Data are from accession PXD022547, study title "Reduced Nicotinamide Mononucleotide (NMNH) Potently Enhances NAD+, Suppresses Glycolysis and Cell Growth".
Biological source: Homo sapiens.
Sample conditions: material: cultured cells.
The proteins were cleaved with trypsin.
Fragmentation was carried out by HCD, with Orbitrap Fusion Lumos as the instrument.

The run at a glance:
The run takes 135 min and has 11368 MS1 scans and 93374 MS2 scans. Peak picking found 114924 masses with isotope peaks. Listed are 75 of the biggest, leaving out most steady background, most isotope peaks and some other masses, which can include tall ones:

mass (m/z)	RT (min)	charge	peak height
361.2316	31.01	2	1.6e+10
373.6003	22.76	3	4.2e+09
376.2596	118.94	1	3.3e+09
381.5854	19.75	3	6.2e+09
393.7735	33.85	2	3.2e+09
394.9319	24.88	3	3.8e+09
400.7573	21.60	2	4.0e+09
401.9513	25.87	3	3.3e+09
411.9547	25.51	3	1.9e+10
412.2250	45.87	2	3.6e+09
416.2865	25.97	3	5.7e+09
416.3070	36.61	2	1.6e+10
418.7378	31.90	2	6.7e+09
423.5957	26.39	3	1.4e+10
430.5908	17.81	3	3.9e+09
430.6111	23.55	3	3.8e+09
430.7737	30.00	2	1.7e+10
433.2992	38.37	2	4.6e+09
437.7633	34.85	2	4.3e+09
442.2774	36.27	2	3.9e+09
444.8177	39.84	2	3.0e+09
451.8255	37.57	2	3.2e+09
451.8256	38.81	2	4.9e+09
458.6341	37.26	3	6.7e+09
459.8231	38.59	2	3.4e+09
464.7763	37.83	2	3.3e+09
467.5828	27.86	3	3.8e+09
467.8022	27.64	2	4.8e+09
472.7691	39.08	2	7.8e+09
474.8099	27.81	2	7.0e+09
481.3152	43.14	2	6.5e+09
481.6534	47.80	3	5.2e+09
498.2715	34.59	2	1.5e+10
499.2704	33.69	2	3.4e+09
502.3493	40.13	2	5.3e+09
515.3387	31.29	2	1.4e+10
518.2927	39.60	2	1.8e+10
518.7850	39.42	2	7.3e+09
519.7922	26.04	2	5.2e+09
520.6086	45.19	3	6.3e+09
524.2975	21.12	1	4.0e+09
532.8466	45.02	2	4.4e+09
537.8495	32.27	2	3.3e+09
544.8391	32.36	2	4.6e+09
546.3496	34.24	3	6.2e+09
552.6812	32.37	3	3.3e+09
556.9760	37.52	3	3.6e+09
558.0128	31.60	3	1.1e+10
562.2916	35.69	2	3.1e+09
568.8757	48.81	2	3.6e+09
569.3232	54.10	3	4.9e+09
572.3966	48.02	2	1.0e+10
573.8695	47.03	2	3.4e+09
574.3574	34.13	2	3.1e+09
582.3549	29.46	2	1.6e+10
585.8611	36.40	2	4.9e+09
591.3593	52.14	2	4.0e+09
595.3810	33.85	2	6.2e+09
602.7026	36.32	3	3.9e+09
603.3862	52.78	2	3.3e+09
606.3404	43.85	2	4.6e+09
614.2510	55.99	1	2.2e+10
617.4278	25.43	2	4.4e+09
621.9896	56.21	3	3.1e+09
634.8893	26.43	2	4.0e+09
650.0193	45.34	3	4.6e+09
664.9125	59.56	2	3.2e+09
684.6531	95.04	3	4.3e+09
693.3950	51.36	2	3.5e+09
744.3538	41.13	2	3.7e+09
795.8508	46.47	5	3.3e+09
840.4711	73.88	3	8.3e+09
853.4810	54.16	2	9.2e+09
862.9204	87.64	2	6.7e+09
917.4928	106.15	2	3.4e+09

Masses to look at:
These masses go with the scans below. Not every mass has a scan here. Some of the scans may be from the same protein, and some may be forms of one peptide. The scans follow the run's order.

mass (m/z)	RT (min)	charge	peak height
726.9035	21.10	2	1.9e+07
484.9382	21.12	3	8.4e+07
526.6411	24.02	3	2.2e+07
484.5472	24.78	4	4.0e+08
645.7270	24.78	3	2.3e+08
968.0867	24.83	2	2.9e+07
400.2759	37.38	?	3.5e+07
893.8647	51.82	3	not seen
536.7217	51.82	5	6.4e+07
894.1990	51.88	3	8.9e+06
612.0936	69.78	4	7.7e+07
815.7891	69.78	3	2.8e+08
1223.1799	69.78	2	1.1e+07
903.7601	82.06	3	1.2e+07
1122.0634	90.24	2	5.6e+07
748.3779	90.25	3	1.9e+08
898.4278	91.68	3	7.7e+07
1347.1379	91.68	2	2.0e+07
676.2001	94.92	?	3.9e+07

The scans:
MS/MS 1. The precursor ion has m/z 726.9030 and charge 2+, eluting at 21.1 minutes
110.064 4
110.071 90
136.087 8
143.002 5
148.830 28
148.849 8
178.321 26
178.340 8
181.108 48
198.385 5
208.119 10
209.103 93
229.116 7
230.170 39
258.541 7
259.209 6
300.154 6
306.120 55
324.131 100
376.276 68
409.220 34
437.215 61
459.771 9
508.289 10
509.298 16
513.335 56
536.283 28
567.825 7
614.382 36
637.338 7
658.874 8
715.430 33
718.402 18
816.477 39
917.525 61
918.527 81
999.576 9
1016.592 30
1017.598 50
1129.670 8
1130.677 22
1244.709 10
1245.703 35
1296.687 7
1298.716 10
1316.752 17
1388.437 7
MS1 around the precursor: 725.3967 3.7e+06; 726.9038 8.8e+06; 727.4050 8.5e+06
Peptide call: HADIVTTTTHK[TMT6plex]
Reliability: 0.99
Explained peaks: [(376.276, "y1+"), (513.335, "y2+"), (614.382, "y3+"), (715.430, "y4+"), (816.477, "y5+"), (917.525, "y6+"), (1016.592, "y7+"), (1129.670, "y8+"), (1244.709, "y9+"), (209.103, "b2+"), (324.131, "b3+"), (437.215, "b4+"), (536.283, "b5+"), (999.576, "y7-NH3+"), (1298.716, "y10-NH3+"), (306.120, "b3-H2O+"), (181.108, "a2+"), (409.220, "a4+"), (508.289, "a5+"), (229.116, "int(DI)"), (300.154, "int(ADI)"), (110.071, "immonium H"), (230.170, "tag ion")]

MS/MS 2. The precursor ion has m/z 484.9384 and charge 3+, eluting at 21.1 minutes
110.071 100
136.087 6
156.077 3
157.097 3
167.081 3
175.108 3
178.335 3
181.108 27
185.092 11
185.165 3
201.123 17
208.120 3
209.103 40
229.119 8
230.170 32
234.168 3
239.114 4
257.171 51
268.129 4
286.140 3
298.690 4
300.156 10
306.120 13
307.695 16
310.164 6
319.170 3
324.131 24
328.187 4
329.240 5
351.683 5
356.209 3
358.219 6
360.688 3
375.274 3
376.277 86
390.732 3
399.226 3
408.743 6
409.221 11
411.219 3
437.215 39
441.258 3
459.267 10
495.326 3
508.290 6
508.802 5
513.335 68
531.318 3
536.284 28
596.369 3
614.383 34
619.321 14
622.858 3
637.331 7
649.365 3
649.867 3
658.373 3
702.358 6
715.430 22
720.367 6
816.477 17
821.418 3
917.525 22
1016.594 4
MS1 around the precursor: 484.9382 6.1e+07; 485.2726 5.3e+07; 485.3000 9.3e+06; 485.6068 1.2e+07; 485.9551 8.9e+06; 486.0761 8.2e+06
The same neutral mass as scan 1, at another charge and at about the same time. Recurring here: scan 1's b5+, y1+, y2+, y3+, y4+, y5+, y6+ and y7+.
Peptide call: HADIVTTTTHK[TMT6plex]
Reliability: 0.99
Explained peaks: [(376.277, "y1+"), (513.335, "y2+"), (257.171, "y2++"), (614.383, "y3+"), (307.695, "y3++"), (715.430, "y4+"), (358.219, "y4++"), (816.477, "y5+"), (408.743, "y5++"), (917.525, "y6+"), (459.267, "y6++"), (1016.594, "y7+"), (508.802, "y7++"), (622.858, "y9++"), (658.373, "y10++"), (209.103, "b2+"), (324.131, "b3+"), (437.215, "b4+"), (536.284, "b5+"), (637.331, "b6+"), (319.170, "b6++"), (495.326, "y2-H2O+"), (596.369, "y3-H2O+"), (298.690, "y3-H2O++"), (649.365, "y10-H2O++"), (649.867, "y10-NH3++"), (306.120, "b3-H2O+"), (619.321, "b6-H2O+"), (310.164, "b6-H2O++"), (720.367, "b7-H2O+"), (360.688, "b7-H2O++"), (821.418, "b8-H2O+"), (181.108, "a2+"), (409.221, "a4+"), (508.290, "a5+"), (201.123, "int(VT)"), (229.119, "int(DI)"), (239.114, "int(TH)"), (300.156, "int(ADI)"), (328.187, "int(DIV)"), (399.226, "int(ADIV)"), (110.071, "immonium H"), (230.170, "tag ion")]

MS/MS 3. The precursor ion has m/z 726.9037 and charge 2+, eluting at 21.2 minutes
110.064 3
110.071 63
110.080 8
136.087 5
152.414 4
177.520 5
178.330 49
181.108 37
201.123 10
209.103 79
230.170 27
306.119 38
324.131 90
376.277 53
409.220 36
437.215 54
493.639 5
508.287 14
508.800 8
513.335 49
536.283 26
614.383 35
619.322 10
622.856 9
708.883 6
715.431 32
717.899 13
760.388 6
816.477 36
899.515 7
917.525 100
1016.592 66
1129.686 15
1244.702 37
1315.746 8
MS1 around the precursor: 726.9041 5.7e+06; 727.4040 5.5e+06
The same neutral mass as scan 2, at another charge and at about the same time. Shared peaks include that scan's y2+, y3+, y4+, y5+, y6+, y7+, y7++ and y9++.
Peptide call: HADIVTTTTHK[TMT6plex]
Reliability: 0.99
Explained peaks: [(376.277, "y1+"), (513.335, "y2+"), (614.383, "y3+"), (715.431, "y4+"), (816.477, "y5+"), (917.525, "y6+"), (1016.592, "y7+"), (508.800, "y7++"), (1129.686, "y8+"), (1244.702, "y9+"), (622.856, "y9++"), (1315.746, "y10+"), (209.103, "b2+"), (324.131, "b3+"), (437.215, "b4+"), (536.283, "b5+"), (899.515, "y6-H2O+"), (306.119, "b3-H2O+"), (619.322, "b6-H2O+"), (181.108, "a2+"), (409.220, "a4+"), (508.287, "a5+"), (717.899, "parent-H2O++"), (201.123, "int(VT)"), (110.071, "immonium H"), (230.170, "tag ion")]

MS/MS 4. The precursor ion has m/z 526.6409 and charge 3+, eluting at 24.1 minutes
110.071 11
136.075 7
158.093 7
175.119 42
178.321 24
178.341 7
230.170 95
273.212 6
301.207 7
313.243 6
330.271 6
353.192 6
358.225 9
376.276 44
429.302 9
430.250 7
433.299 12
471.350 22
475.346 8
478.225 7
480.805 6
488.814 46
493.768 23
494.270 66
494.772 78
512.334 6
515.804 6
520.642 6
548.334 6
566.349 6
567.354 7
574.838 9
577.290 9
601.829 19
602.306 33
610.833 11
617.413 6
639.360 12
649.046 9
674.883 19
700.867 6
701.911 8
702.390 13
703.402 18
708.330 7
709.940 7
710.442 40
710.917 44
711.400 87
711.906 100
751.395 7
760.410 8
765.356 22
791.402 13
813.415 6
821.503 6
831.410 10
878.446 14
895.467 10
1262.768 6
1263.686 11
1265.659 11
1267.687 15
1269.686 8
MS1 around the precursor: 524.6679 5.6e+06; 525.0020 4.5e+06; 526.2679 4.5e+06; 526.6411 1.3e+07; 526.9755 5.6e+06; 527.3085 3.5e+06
Peptide call: [TMT6plex]-AEGDAK[TMT6plex]GDK[TMT6plex]
Reliability: 0.65
Explained peaks: [(376.276, "y1+"), (488.814, "y5++"), (574.838, "y7++"), (639.360, "y8++"), (301.207, "b1+"), (430.250, "b2+"), (602.306, "b4+"), (515.804, "b6++"), (601.829, "b8++"), (273.212, "a1+"), (520.642, "parent-H2O+++"), (230.170, "tag ion")]

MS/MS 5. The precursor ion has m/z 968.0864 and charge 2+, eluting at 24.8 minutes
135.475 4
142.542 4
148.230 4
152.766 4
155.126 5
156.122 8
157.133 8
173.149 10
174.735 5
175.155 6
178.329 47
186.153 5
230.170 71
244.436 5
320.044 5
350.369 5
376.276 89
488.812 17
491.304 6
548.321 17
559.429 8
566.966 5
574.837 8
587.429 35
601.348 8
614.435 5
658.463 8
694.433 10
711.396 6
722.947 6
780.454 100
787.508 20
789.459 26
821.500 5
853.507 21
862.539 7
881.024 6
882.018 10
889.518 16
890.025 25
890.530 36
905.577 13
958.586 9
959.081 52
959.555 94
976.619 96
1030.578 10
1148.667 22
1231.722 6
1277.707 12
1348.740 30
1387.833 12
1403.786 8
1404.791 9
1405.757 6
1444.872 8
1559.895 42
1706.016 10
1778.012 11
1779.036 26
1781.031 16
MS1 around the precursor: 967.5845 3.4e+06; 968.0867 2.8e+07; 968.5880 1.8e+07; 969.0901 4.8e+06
Peptide call: [TMT6plex]-K[TMT6plex]AEGDAK[TMT6plex]GDK[TMT6plex]
Reliability: 0.99
Explained peaks: [(376.276, "y1+"), (491.304, "y2+"), (548.321, "y3+"), (905.577, "y4+"), (976.619, "y5+"), (488.812, "y5++"), (1148.667, "y7+"), (574.837, "y7++"), (1277.707, "y8+"), (1348.740, "y9+"), (587.429, "b1+"), (658.463, "b2+"), (787.508, "b3+"), (959.555, "b5+"), (1387.833, "b7+"), (694.433, "b7++"), (1444.872, "b8+"), (722.947, "b8++"), (1559.895, "b9+"), (780.454, "b9++"), (559.429, "a1+"), (959.081, "parent-H2O++"), (601.348, "int(GDAK[TMT6plex])"), (230.170, "tag ion")]

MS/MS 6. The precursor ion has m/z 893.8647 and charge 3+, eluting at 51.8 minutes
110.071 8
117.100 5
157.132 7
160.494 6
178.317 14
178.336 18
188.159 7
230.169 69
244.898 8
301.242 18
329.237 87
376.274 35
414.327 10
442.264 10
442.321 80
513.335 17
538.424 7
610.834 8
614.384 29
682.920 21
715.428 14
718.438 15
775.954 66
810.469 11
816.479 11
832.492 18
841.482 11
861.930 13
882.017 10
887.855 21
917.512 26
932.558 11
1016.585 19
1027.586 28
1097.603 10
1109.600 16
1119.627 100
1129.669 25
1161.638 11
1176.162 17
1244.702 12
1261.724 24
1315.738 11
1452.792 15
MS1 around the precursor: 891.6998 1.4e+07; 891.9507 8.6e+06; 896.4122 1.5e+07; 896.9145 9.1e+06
Against scan 2, this peptide measures about 1226.78 Da heavier. Shared peaks include scan 2's y1+, y2+, y3+, y4+, y5+, y6+ and y7+. Moved by the same mass, divided by the ion's charge: scan 2's b6++ to 932.558 (b13++ here).
Peptide call: [TMT6plex]-VIPSPFK[TMT6plex]HADIVTTTTHK[TMT6plex]
Reliability: 0.99
Explained peaks: [(376.274, "y1+"), (513.335, "y2+"), (614.384, "y3+"), (715.428, "y4+"), (816.479, "y5+"), (917.512, "y6+"), (1016.585, "y7+"), (1129.669, "y8+"), (1244.702, "y9+"), (1315.738, "y10+"), (1452.792, "y11+"), (1027.586, "y14++"), (1119.627, "y16++"), (1176.162, "y17++"), (329.237, "b1+"), (442.321, "b2+"), (682.920, "b8++"), (718.438, "b9++"), (775.954, "b10++"), (832.492, "b11++"), (882.017, "b12++"), (932.558, "b13++"), (301.242, "a1+"), (414.327, "a2+"), (887.855, "parent-H2O+++"), (110.071, "immonium H"), (230.169, "tag ion")]

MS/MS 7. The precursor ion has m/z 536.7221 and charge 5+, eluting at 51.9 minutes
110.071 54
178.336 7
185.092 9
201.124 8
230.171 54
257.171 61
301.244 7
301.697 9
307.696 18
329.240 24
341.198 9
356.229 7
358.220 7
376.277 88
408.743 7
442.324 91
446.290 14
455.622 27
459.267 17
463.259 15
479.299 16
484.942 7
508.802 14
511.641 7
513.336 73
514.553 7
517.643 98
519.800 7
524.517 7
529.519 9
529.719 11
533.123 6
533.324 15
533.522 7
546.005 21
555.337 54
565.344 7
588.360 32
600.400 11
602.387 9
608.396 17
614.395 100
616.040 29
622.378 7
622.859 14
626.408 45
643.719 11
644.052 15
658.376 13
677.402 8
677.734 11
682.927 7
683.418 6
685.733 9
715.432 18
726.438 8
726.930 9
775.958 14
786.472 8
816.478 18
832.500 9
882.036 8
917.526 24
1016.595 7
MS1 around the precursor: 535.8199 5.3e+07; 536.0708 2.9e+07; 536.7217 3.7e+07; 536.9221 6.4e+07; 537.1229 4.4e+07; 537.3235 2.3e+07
Same neutral mass as scan 6, at another charge and at about the same time. The peaks in common include scan 6's b11++, b12++, y1+, y2+, y4+, y5+, y6+ and y7+.
Peptide call: [TMT6plex]-VIPSPFK[TMT6plex]HADIVTTTTHK[TMT6plex]
Reliability: 0.99
Explained peaks: [(376.277, "y1+"), (513.336, "y2+"), (257.171, "y2++"), (307.696, "y3++"), (715.432, "y4+"), (358.220, "y4++"), (816.478, "y5+"), (408.743, "y5++"), (917.526, "y6+"), (459.267, "y6++"), (1016.595, "y7+"), (508.802, "y7++"), (565.344, "y8++"), (622.859, "y9++"), (658.376, "y10++"), (484.942, "y11+++"), (329.240, "b1+"), (442.324, "b2+"), (626.408, "b4+"), (682.927, "b8++"), (455.622, "b8+++"), (479.299, "b9+++"), (775.958, "b10++"), (517.643, "b10+++"), (832.500, "b11++"), (555.337, "b11+++"), (882.036, "b12++"), (588.360, "b12+++"), (608.396, "b4-H2O+"), (301.244, "a1+"), (533.123, "parent-H2O^5"), (185.092, "int(PS)"), (201.124, "int(VT)"), (602.387, "int(PFK[TMT6plex])"), (786.472, "int(PSPFK[TMT6plex])"), (110.071, "immonium H"), (230.171, "tag ion"), (533.324, "parent-H2O^5 iso1"), (533.522, "parent-H2O^5 iso2")]

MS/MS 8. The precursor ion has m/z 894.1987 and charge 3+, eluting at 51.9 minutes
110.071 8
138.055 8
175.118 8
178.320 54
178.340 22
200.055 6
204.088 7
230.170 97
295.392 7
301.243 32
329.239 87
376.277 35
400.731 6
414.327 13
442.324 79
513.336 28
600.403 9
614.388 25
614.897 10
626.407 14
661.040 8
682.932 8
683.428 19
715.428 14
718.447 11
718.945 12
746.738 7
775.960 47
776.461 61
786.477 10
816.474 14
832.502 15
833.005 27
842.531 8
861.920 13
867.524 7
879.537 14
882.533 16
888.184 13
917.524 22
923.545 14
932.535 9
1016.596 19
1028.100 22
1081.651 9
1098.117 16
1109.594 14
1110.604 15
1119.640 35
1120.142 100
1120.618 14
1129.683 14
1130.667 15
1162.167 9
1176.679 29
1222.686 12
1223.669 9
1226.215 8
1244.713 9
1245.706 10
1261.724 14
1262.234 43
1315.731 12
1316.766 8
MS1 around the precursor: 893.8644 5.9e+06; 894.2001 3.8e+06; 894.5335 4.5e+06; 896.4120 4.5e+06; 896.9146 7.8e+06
Peptide call: [TMT6plex]-VIPSPFK[TMT6plex]HADIVTTTTHK[TMT6plex] picked at isotope +1
Reliability: 0.99
Explained peaks: [(376.277, "y1+"), (513.336, "y2+"), (614.388, "y3+"), (715.428, "y4+"), (816.474, "y5+"), (917.524, "y6+"), (1016.596, "y7+"), (1129.683, "y8+"), (1244.713, "y9+"), (1315.731, "y10+"), (1119.640, "y16++"), (329.239, "b1+"), (442.324, "b2+"), (626.407, "b4+"), (682.932, "b8++"), (718.447, "b9++"), (775.960, "b10++"), (832.502, "b11++"), (923.545, "b13-H2O++"), (301.243, "a1+"), (414.327, "a2+"), (888.184, "parent-NH3+++"), (786.477, "int(PSPFK[TMT6plex])"), (110.071, "immonium H"), (230.170, "tag ion"), (683.428, "b8++ iso1"), (718.945, "b9++ iso1"), (776.461, "b10++ iso1"), (833.005, "b11++ iso1"), (1120.142, "y16++ iso1"), (1245.706, "y9+ iso1")]

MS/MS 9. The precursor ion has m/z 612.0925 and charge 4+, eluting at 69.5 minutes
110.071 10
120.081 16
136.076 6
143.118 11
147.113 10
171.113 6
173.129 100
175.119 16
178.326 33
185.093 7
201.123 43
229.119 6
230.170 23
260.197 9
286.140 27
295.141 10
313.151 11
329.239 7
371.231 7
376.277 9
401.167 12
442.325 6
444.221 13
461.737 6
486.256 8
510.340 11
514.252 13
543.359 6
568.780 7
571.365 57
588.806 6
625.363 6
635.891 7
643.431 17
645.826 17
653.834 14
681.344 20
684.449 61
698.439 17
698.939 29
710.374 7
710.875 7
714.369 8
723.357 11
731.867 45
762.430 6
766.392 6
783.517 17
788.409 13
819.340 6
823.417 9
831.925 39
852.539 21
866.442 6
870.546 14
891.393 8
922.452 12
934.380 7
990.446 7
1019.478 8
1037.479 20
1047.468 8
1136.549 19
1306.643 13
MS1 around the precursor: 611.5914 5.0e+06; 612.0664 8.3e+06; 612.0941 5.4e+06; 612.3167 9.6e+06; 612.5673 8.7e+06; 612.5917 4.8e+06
Peptide call: [TMT6plex]-VLELVSITANK[TMT6plex]NTC[Carbamidomethyl]PGDR
Reliability: 0.99
Explained peaks: [(175.119, "y1+"), (444.221, "y4+"), (819.340, "y7+"), (588.806, "y8++"), (645.826, "y9++"), (681.344, "y10++"), (731.867, "y11++"), (788.409, "y12++"), (831.925, "y13++"), (329.239, "b1+"), (442.325, "b2+"), (571.365, "b3+"), (684.449, "b4+"), (783.517, "b5+"), (870.546, "b6+"), (401.167, "y7-H2O++"), (723.357, "y11-NH3++"), (823.417, "y13-NH3++"), (852.539, "b6-H2O+"), (230.170, "tag ion")]

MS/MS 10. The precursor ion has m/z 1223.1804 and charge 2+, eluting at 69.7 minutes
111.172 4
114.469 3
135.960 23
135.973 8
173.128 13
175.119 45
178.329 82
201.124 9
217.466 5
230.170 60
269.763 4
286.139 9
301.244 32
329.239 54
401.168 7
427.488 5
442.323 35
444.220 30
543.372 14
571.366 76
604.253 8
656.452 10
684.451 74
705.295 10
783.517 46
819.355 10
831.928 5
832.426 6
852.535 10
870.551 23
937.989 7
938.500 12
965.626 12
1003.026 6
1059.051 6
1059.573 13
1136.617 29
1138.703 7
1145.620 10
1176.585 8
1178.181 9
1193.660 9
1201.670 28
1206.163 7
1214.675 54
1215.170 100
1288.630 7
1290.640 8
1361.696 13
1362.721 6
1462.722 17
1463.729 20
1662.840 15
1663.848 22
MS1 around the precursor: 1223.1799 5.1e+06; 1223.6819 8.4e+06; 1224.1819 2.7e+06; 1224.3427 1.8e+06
The same neutral mass as scan 9, in a different charge state and at about the same time. Recurring here: scan 9's b3+, b4+, b5+, b6+, y1+, y4+, y7+ and y13++.
Peptide call: [TMT6plex]-VLELVSITANK[TMT6plex]NTC[Carbamidomethyl]PGDR
Reliability: 0.99
Explained peaks: [(175.119, "y1+"), (444.220, "y4+"), (604.253, "y5+"), (705.295, "y6+"), (819.355, "y7+"), (1176.585, "y8+"), (1290.640, "y9+"), (1361.696, "y10+"), (1462.722, "y11+"), (1662.840, "y13+"), (831.928, "y13++"), (937.989, "y15++"), (1059.051, "y17++"), (329.239, "b1+"), (442.323, "b2+"), (571.366, "b3+"), (684.451, "b4+"), (783.517, "b5+"), (870.551, "b6+"), (852.535, "b6-H2O+"), (965.626, "b7-H2O+"), (301.244, "a1+"), (543.372, "a3+"), (656.452, "a4+"), (1214.675, "parent-NH3++"), (173.128, "int(SI-CO)"), (201.124, "int(SI)"), (230.170, "tag ion"), (832.426, "y13++ iso1"), (1215.170, "parent-NH3++ iso1"), (1463.729, "y11+ iso1"), (1663.848, "y13+ iso1")]

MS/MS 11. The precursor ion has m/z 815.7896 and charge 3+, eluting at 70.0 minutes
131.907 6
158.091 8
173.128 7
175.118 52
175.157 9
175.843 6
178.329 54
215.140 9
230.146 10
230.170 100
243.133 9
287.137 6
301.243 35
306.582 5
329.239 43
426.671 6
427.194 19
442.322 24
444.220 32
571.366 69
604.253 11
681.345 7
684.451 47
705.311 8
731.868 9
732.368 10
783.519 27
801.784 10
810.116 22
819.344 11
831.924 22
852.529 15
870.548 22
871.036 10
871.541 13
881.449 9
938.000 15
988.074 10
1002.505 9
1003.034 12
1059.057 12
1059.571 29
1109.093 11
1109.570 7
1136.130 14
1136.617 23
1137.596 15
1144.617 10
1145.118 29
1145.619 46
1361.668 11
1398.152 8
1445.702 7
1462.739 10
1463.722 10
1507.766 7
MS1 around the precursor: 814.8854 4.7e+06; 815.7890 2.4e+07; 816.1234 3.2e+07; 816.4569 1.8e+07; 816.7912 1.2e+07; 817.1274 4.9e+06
The same neutral mass as scan 10, in a different charge state and at about the same time. The peaks in common include that scan's y4+, y5+, y7+, y10+, y11+, y13++, y15++ and y17++.
Peptide call: [TMT6plex]-VLELVSITANK[TMT6plex]NTC[Carbamidomethyl]PGDR
Reliability: 0.99
Explained peaks: [(175.118, "y1+"), (444.220, "y4+"), (604.253, "y5+"), (819.344, "y7+"), (1361.668, "y10+"), (681.345, "y10++"), (1462.739, "y11+"), (731.868, "y11++"), (831.924, "y13++"), (881.449, "y14++"), (938.000, "y15++"), (1059.057, "y17++"), (329.239, "b1+"), (442.322, "b2+"), (571.366, "b3+"), (684.451, "b4+"), (783.519, "b5+"), (870.548, "b6+"), (871.036, "b12++"), (1136.130, "b17++"), (158.091, "y1-NH3+"), (427.194, "y4-NH3+"), (1445.702, "y11-NH3+"), (852.529, "b6-H2O+"), (301.243, "a1+"), (810.116, "parent-NH3+++"), (215.140, "int(IT)"), (243.133, "int(LE)"), (287.137, "int(TAN)"), (230.170, "tag ion"), (732.368, "y11++ iso1"), (871.541, "b12++ iso1")]

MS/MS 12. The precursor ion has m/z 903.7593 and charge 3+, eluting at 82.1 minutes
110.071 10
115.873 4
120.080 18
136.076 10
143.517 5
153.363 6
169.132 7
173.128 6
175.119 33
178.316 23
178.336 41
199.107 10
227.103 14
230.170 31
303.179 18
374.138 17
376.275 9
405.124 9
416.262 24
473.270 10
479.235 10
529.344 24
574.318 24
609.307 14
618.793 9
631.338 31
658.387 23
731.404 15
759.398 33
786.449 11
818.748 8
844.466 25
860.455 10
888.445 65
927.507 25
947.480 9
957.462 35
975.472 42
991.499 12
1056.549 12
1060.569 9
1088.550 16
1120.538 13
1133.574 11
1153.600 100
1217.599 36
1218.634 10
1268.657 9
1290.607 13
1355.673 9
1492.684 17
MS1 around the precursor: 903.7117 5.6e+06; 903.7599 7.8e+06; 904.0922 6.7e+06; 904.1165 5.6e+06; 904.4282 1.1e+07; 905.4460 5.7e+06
Peptide call: [TMT6plex]-GWTGQESLSDSDPEM[Oxidation]WELLQR
Reliability: 0.99
Explained peaks: [(175.119, "y1+"), (303.179, "y2+"), (416.262, "y3+"), (529.344, "y4+"), (658.387, "y5+"), (844.466, "y6+"), (991.499, "y7+"), (1120.538, "y8+"), (1217.599, "y9+"), (609.307, "y9++"), (473.270, "b2+"), (574.318, "b3+"), (631.338, "b4+"), (759.398, "b5+"), (888.445, "b6+"), (975.472, "b7+"), (1088.550, "b8+"), (1290.607, "b10+"), (1492.684, "b12+"), (927.507, "y7-CH4SO+"), (1056.549, "y8-CH4SO+"), (1153.600, "y9-CH4SO+"), (957.462, "b7-H2O+"), (731.404, "a5+"), (947.480, "a7+"), (199.107, "int(PE-CO)"), (227.103, "int(PE)"), (374.138, "int(PEM[Oxidation])"), (405.124, "int(SDSD)"), (230.170, "tag ion")]

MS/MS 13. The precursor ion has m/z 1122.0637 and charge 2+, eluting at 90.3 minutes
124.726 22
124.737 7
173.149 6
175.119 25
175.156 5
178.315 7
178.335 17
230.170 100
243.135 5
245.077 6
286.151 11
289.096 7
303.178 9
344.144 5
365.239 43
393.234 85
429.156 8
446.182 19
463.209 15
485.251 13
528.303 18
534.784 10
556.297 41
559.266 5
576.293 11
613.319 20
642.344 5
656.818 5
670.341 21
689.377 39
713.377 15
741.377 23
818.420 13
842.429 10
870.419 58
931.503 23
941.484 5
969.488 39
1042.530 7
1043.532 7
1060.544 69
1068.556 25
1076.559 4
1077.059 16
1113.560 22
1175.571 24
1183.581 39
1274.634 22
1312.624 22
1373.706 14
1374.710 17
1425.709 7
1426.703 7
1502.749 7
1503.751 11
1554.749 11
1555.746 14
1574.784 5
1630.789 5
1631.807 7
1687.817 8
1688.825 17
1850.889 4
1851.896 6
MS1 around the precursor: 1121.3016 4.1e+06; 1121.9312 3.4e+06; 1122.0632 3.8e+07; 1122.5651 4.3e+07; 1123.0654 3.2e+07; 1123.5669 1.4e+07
Peptide call: [TMT6plex]-YYGGAEVVDEIELLC[Carbamidomethyl]QR
Reliability: 0.99
Explained peaks: [(175.119, "y1+"), (303.178, "y2+"), (463.209, "y3+"), (576.293, "y4+"), (689.377, "y5+"), (818.420, "y6+"), (931.503, "y7+"), (1060.544, "y8+"), (1175.571, "y9+"), (1274.634, "y10+"), (1373.706, "y11+"), (1502.749, "y12+"), (1687.817, "y15+"), (1850.889, "y16+"), (393.234, "b1+"), (556.297, "b2+"), (613.319, "b3+"), (670.341, "b4+"), (741.377, "b5+"), (870.419, "b6+"), (969.488, "b7+"), (1068.556, "b8+"), (1183.581, "b9+"), (1312.624, "b10+"), (1425.709, "b11+"), (1554.749, "b12+"), (286.151, "y2-NH3+"), (446.182, "y3-NH3+"), (559.266, "y4-NH3+"), (1042.530, "y8-H2O+"), (365.239, "a1+"), (528.303, "a2+"), (642.344, "a4+"), (713.377, "a5+"), (842.429, "a6+"), (1113.560, "parent-NH3++"), (243.135, "int(EI)"), (245.077, "int(DE)"), (289.096, "int(C[Carbamidomethyl]Q)"), (344.144, "int(VDE)"), (230.170, "tag ion"), (1043.532, "y8-H2O+ iso1"), (1374.710, "y11+ iso1"), (1426.703, "b11+ iso1"), (1503.751, "y12+ iso1"), (1555.746, "b12+ iso1"), (1851.896, "y16+ iso1")]

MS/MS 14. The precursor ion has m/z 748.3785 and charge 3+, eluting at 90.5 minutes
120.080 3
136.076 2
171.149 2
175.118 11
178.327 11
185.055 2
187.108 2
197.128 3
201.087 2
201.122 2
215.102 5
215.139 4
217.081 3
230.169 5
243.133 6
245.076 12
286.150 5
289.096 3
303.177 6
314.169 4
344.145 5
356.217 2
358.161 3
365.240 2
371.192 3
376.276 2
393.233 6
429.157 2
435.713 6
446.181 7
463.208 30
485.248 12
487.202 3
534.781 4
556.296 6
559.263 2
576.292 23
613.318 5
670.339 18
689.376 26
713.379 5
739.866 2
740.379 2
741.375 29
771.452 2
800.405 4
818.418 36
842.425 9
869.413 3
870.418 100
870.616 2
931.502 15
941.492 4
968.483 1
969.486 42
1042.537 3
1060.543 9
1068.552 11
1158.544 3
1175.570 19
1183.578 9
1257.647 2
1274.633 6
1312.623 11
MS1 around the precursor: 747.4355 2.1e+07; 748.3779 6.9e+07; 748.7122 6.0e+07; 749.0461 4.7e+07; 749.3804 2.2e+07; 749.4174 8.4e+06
The same neutral mass as scan 13, in a different charge state and at about the same time. The peaks in common include that scan's y3+, y4+, y5+, y6+, y7+, y8+, y9+ and y10+.
Peptide call: [TMT6plex]-YYGGAEVVDEIELLC[Carbamidomethyl]QR
Reliability: 0.99
Explained peaks: [(175.118, "y1+"), (303.177, "y2+"), (463.208, "y3+"), (576.292, "y4+"), (689.376, "y5+"), (818.418, "y6+"), (931.502, "y7+"), (1060.543, "y8+"), (1175.570, "y9+"), (1274.633, "y10+"), (393.233, "b1+"), (556.296, "b2+"), (613.318, "b3+"), (670.339, "b4+"), (741.375, "b5+"), (870.418, "b6+"), (969.486, "b7+"), (1068.552, "b8+"), (1183.578, "b9+"), (1312.623, "b10+"), (286.150, "y2-NH3+"), (446.181, "y3-NH3+"), (559.263, "y4-NH3+"), (800.405, "y6-H2O+"), (1042.537, "y8-H2O+"), (1158.544, "y9-NH3+"), (365.240, "a1+"), (713.379, "a5+"), (842.425, "a6+"), (941.492, "a7+"), (187.108, "int(VD-CO)"), (201.087, "int(AE)"), (215.102, "int(VD)"), (215.139, "int(EI-CO)"), (217.081, "int(DE-CO)"), (243.133, "int(EI)"), (245.076, "int(DE)"), (289.096, "int(C[Carbamidomethyl]Q)"), (314.169, "int(VVD)"), (344.145, "int(VDE)"), (356.217, "int(IEL)"), (358.161, "int(DEI)"), (487.202, "int(DEIE)"), (136.076, "immonium Y"), (230.169, "tag ion")]

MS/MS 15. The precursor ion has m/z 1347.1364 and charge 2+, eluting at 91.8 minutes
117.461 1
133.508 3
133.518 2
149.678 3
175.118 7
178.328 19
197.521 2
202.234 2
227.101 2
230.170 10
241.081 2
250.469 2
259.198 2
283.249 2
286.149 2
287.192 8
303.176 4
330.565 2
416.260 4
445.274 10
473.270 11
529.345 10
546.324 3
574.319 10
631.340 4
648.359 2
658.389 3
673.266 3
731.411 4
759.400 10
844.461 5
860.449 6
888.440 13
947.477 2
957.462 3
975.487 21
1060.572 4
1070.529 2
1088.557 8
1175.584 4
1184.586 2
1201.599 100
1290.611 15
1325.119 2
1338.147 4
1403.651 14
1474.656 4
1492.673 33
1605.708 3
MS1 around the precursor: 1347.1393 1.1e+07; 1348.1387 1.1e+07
Against scan 12, this peptide measures about 16.00 Da lighter. The peaks in common include that scan's b10+, b12+, y1+, y2+, y3+, y4+, y5+ and y6+. Moved by the same mass: that scan's y9+ to 1201.599.
Peptide call: [TMT6plex]-GWTGQESLSDSDPEMWELLQR
Reliability: 0.99
Explained peaks: [(175.118, "y1+"), (303.176, "y2+"), (416.260, "y3+"), (529.345, "y4+"), (658.389, "y5+"), (844.461, "y6+"), (1201.599, "y9+"), (1403.651, "y11+"), (1605.708, "y13+"), (287.192, "b1+"), (473.270, "b2+"), (574.319, "b3+"), (631.340, "b4+"), (759.400, "b5+"), (888.440, "b6+"), (1088.557, "b8+"), (1175.584, "b9+"), (1290.611, "b10+"), (1492.673, "b12+"), (286.149, "y2-NH3+"), (1184.586, "y9-NH3+"), (957.462, "b7-H2O+"), (1070.529, "b8-H2O+"), (1474.656, "b12-H2O+"), (259.198, "a1+"), (445.274, "a2+"), (546.324, "a3+"), (860.449, "a6+"), (1338.147, "parent-H2O++"), (227.101, "int(PE)"), (673.266, "int(PEMWE)"), (230.170, "tag ion")]

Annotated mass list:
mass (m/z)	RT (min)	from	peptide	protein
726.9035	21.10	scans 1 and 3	HADIVTTTTHK[TMT6plex]	SHMT2
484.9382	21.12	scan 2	HADIVTTTTHK[TMT6plex]	SHMT2
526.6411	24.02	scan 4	[TMT6plex]-AEGDAK[TMT6plex]GDK[TMT6plex] (uncertain)	HMGN2, if the peptide is right
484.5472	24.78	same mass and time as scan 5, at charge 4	[TMT6plex]-K[TMT6plex]AEGDAK[TMT6plex]GDK[TMT6plex]	HMGN2
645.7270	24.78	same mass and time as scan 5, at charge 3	[TMT6plex]-K[TMT6plex]AEGDAK[TMT6plex]GDK[TMT6plex]	HMGN2
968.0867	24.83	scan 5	[TMT6plex]-K[TMT6plex]AEGDAK[TMT6plex]GDK[TMT6plex]	HMGN2
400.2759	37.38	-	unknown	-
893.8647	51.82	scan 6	[TMT6plex]-VIPSPFK[TMT6plex]HADIVTTTTHK[TMT6plex]	SHMT2
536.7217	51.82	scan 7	[TMT6plex]-VIPSPFK[TMT6plex]HADIVTTTTHK[TMT6plex]	SHMT2
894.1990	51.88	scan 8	[TMT6plex]-VIPSPFK[TMT6plex]HADIVTTTTHK[TMT6plex] picked at isotope +1	SHMT2
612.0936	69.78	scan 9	[TMT6plex]-VLELVSITANK[TMT6plex]NTC[Carbamidomethyl]PGDR	SHMT2
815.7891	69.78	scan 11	[TMT6plex]-VLELVSITANK[TMT6plex]NTC[Carbamidomethyl]PGDR	SHMT2
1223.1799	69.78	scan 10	[TMT6plex]-VLELVSITANK[TMT6plex]NTC[Carbamidomethyl]PGDR	SHMT2
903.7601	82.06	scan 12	[TMT6plex]-GWTGQESLSDSDPEM[Oxidation]WELLQR	SHMT2
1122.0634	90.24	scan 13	[TMT6plex]-YYGGAEVVDEIELLC[Carbamidomethyl]QR	SHMT2
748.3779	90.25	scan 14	[TMT6plex]-YYGGAEVVDEIELLC[Carbamidomethyl]QR	SHMT2
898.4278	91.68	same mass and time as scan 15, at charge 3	[TMT6plex]-GWTGQESLSDSDPEMWELLQR	SHMT2
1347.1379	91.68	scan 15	[TMT6plex]-GWTGQESLSDSDPEMWELLQR	SHMT2
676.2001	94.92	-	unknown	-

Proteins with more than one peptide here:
- Scans 1, 2, 3, 6, 7, 8, 9, 10, 11, 12, 13, 14 and 15: 5 peptides of Serine hydroxymethyltransferase, mitochondrial (SHMT2, P34897). These scans cover residues 42-62, 105-121, 263-280 and 399-416 of its 504 residues.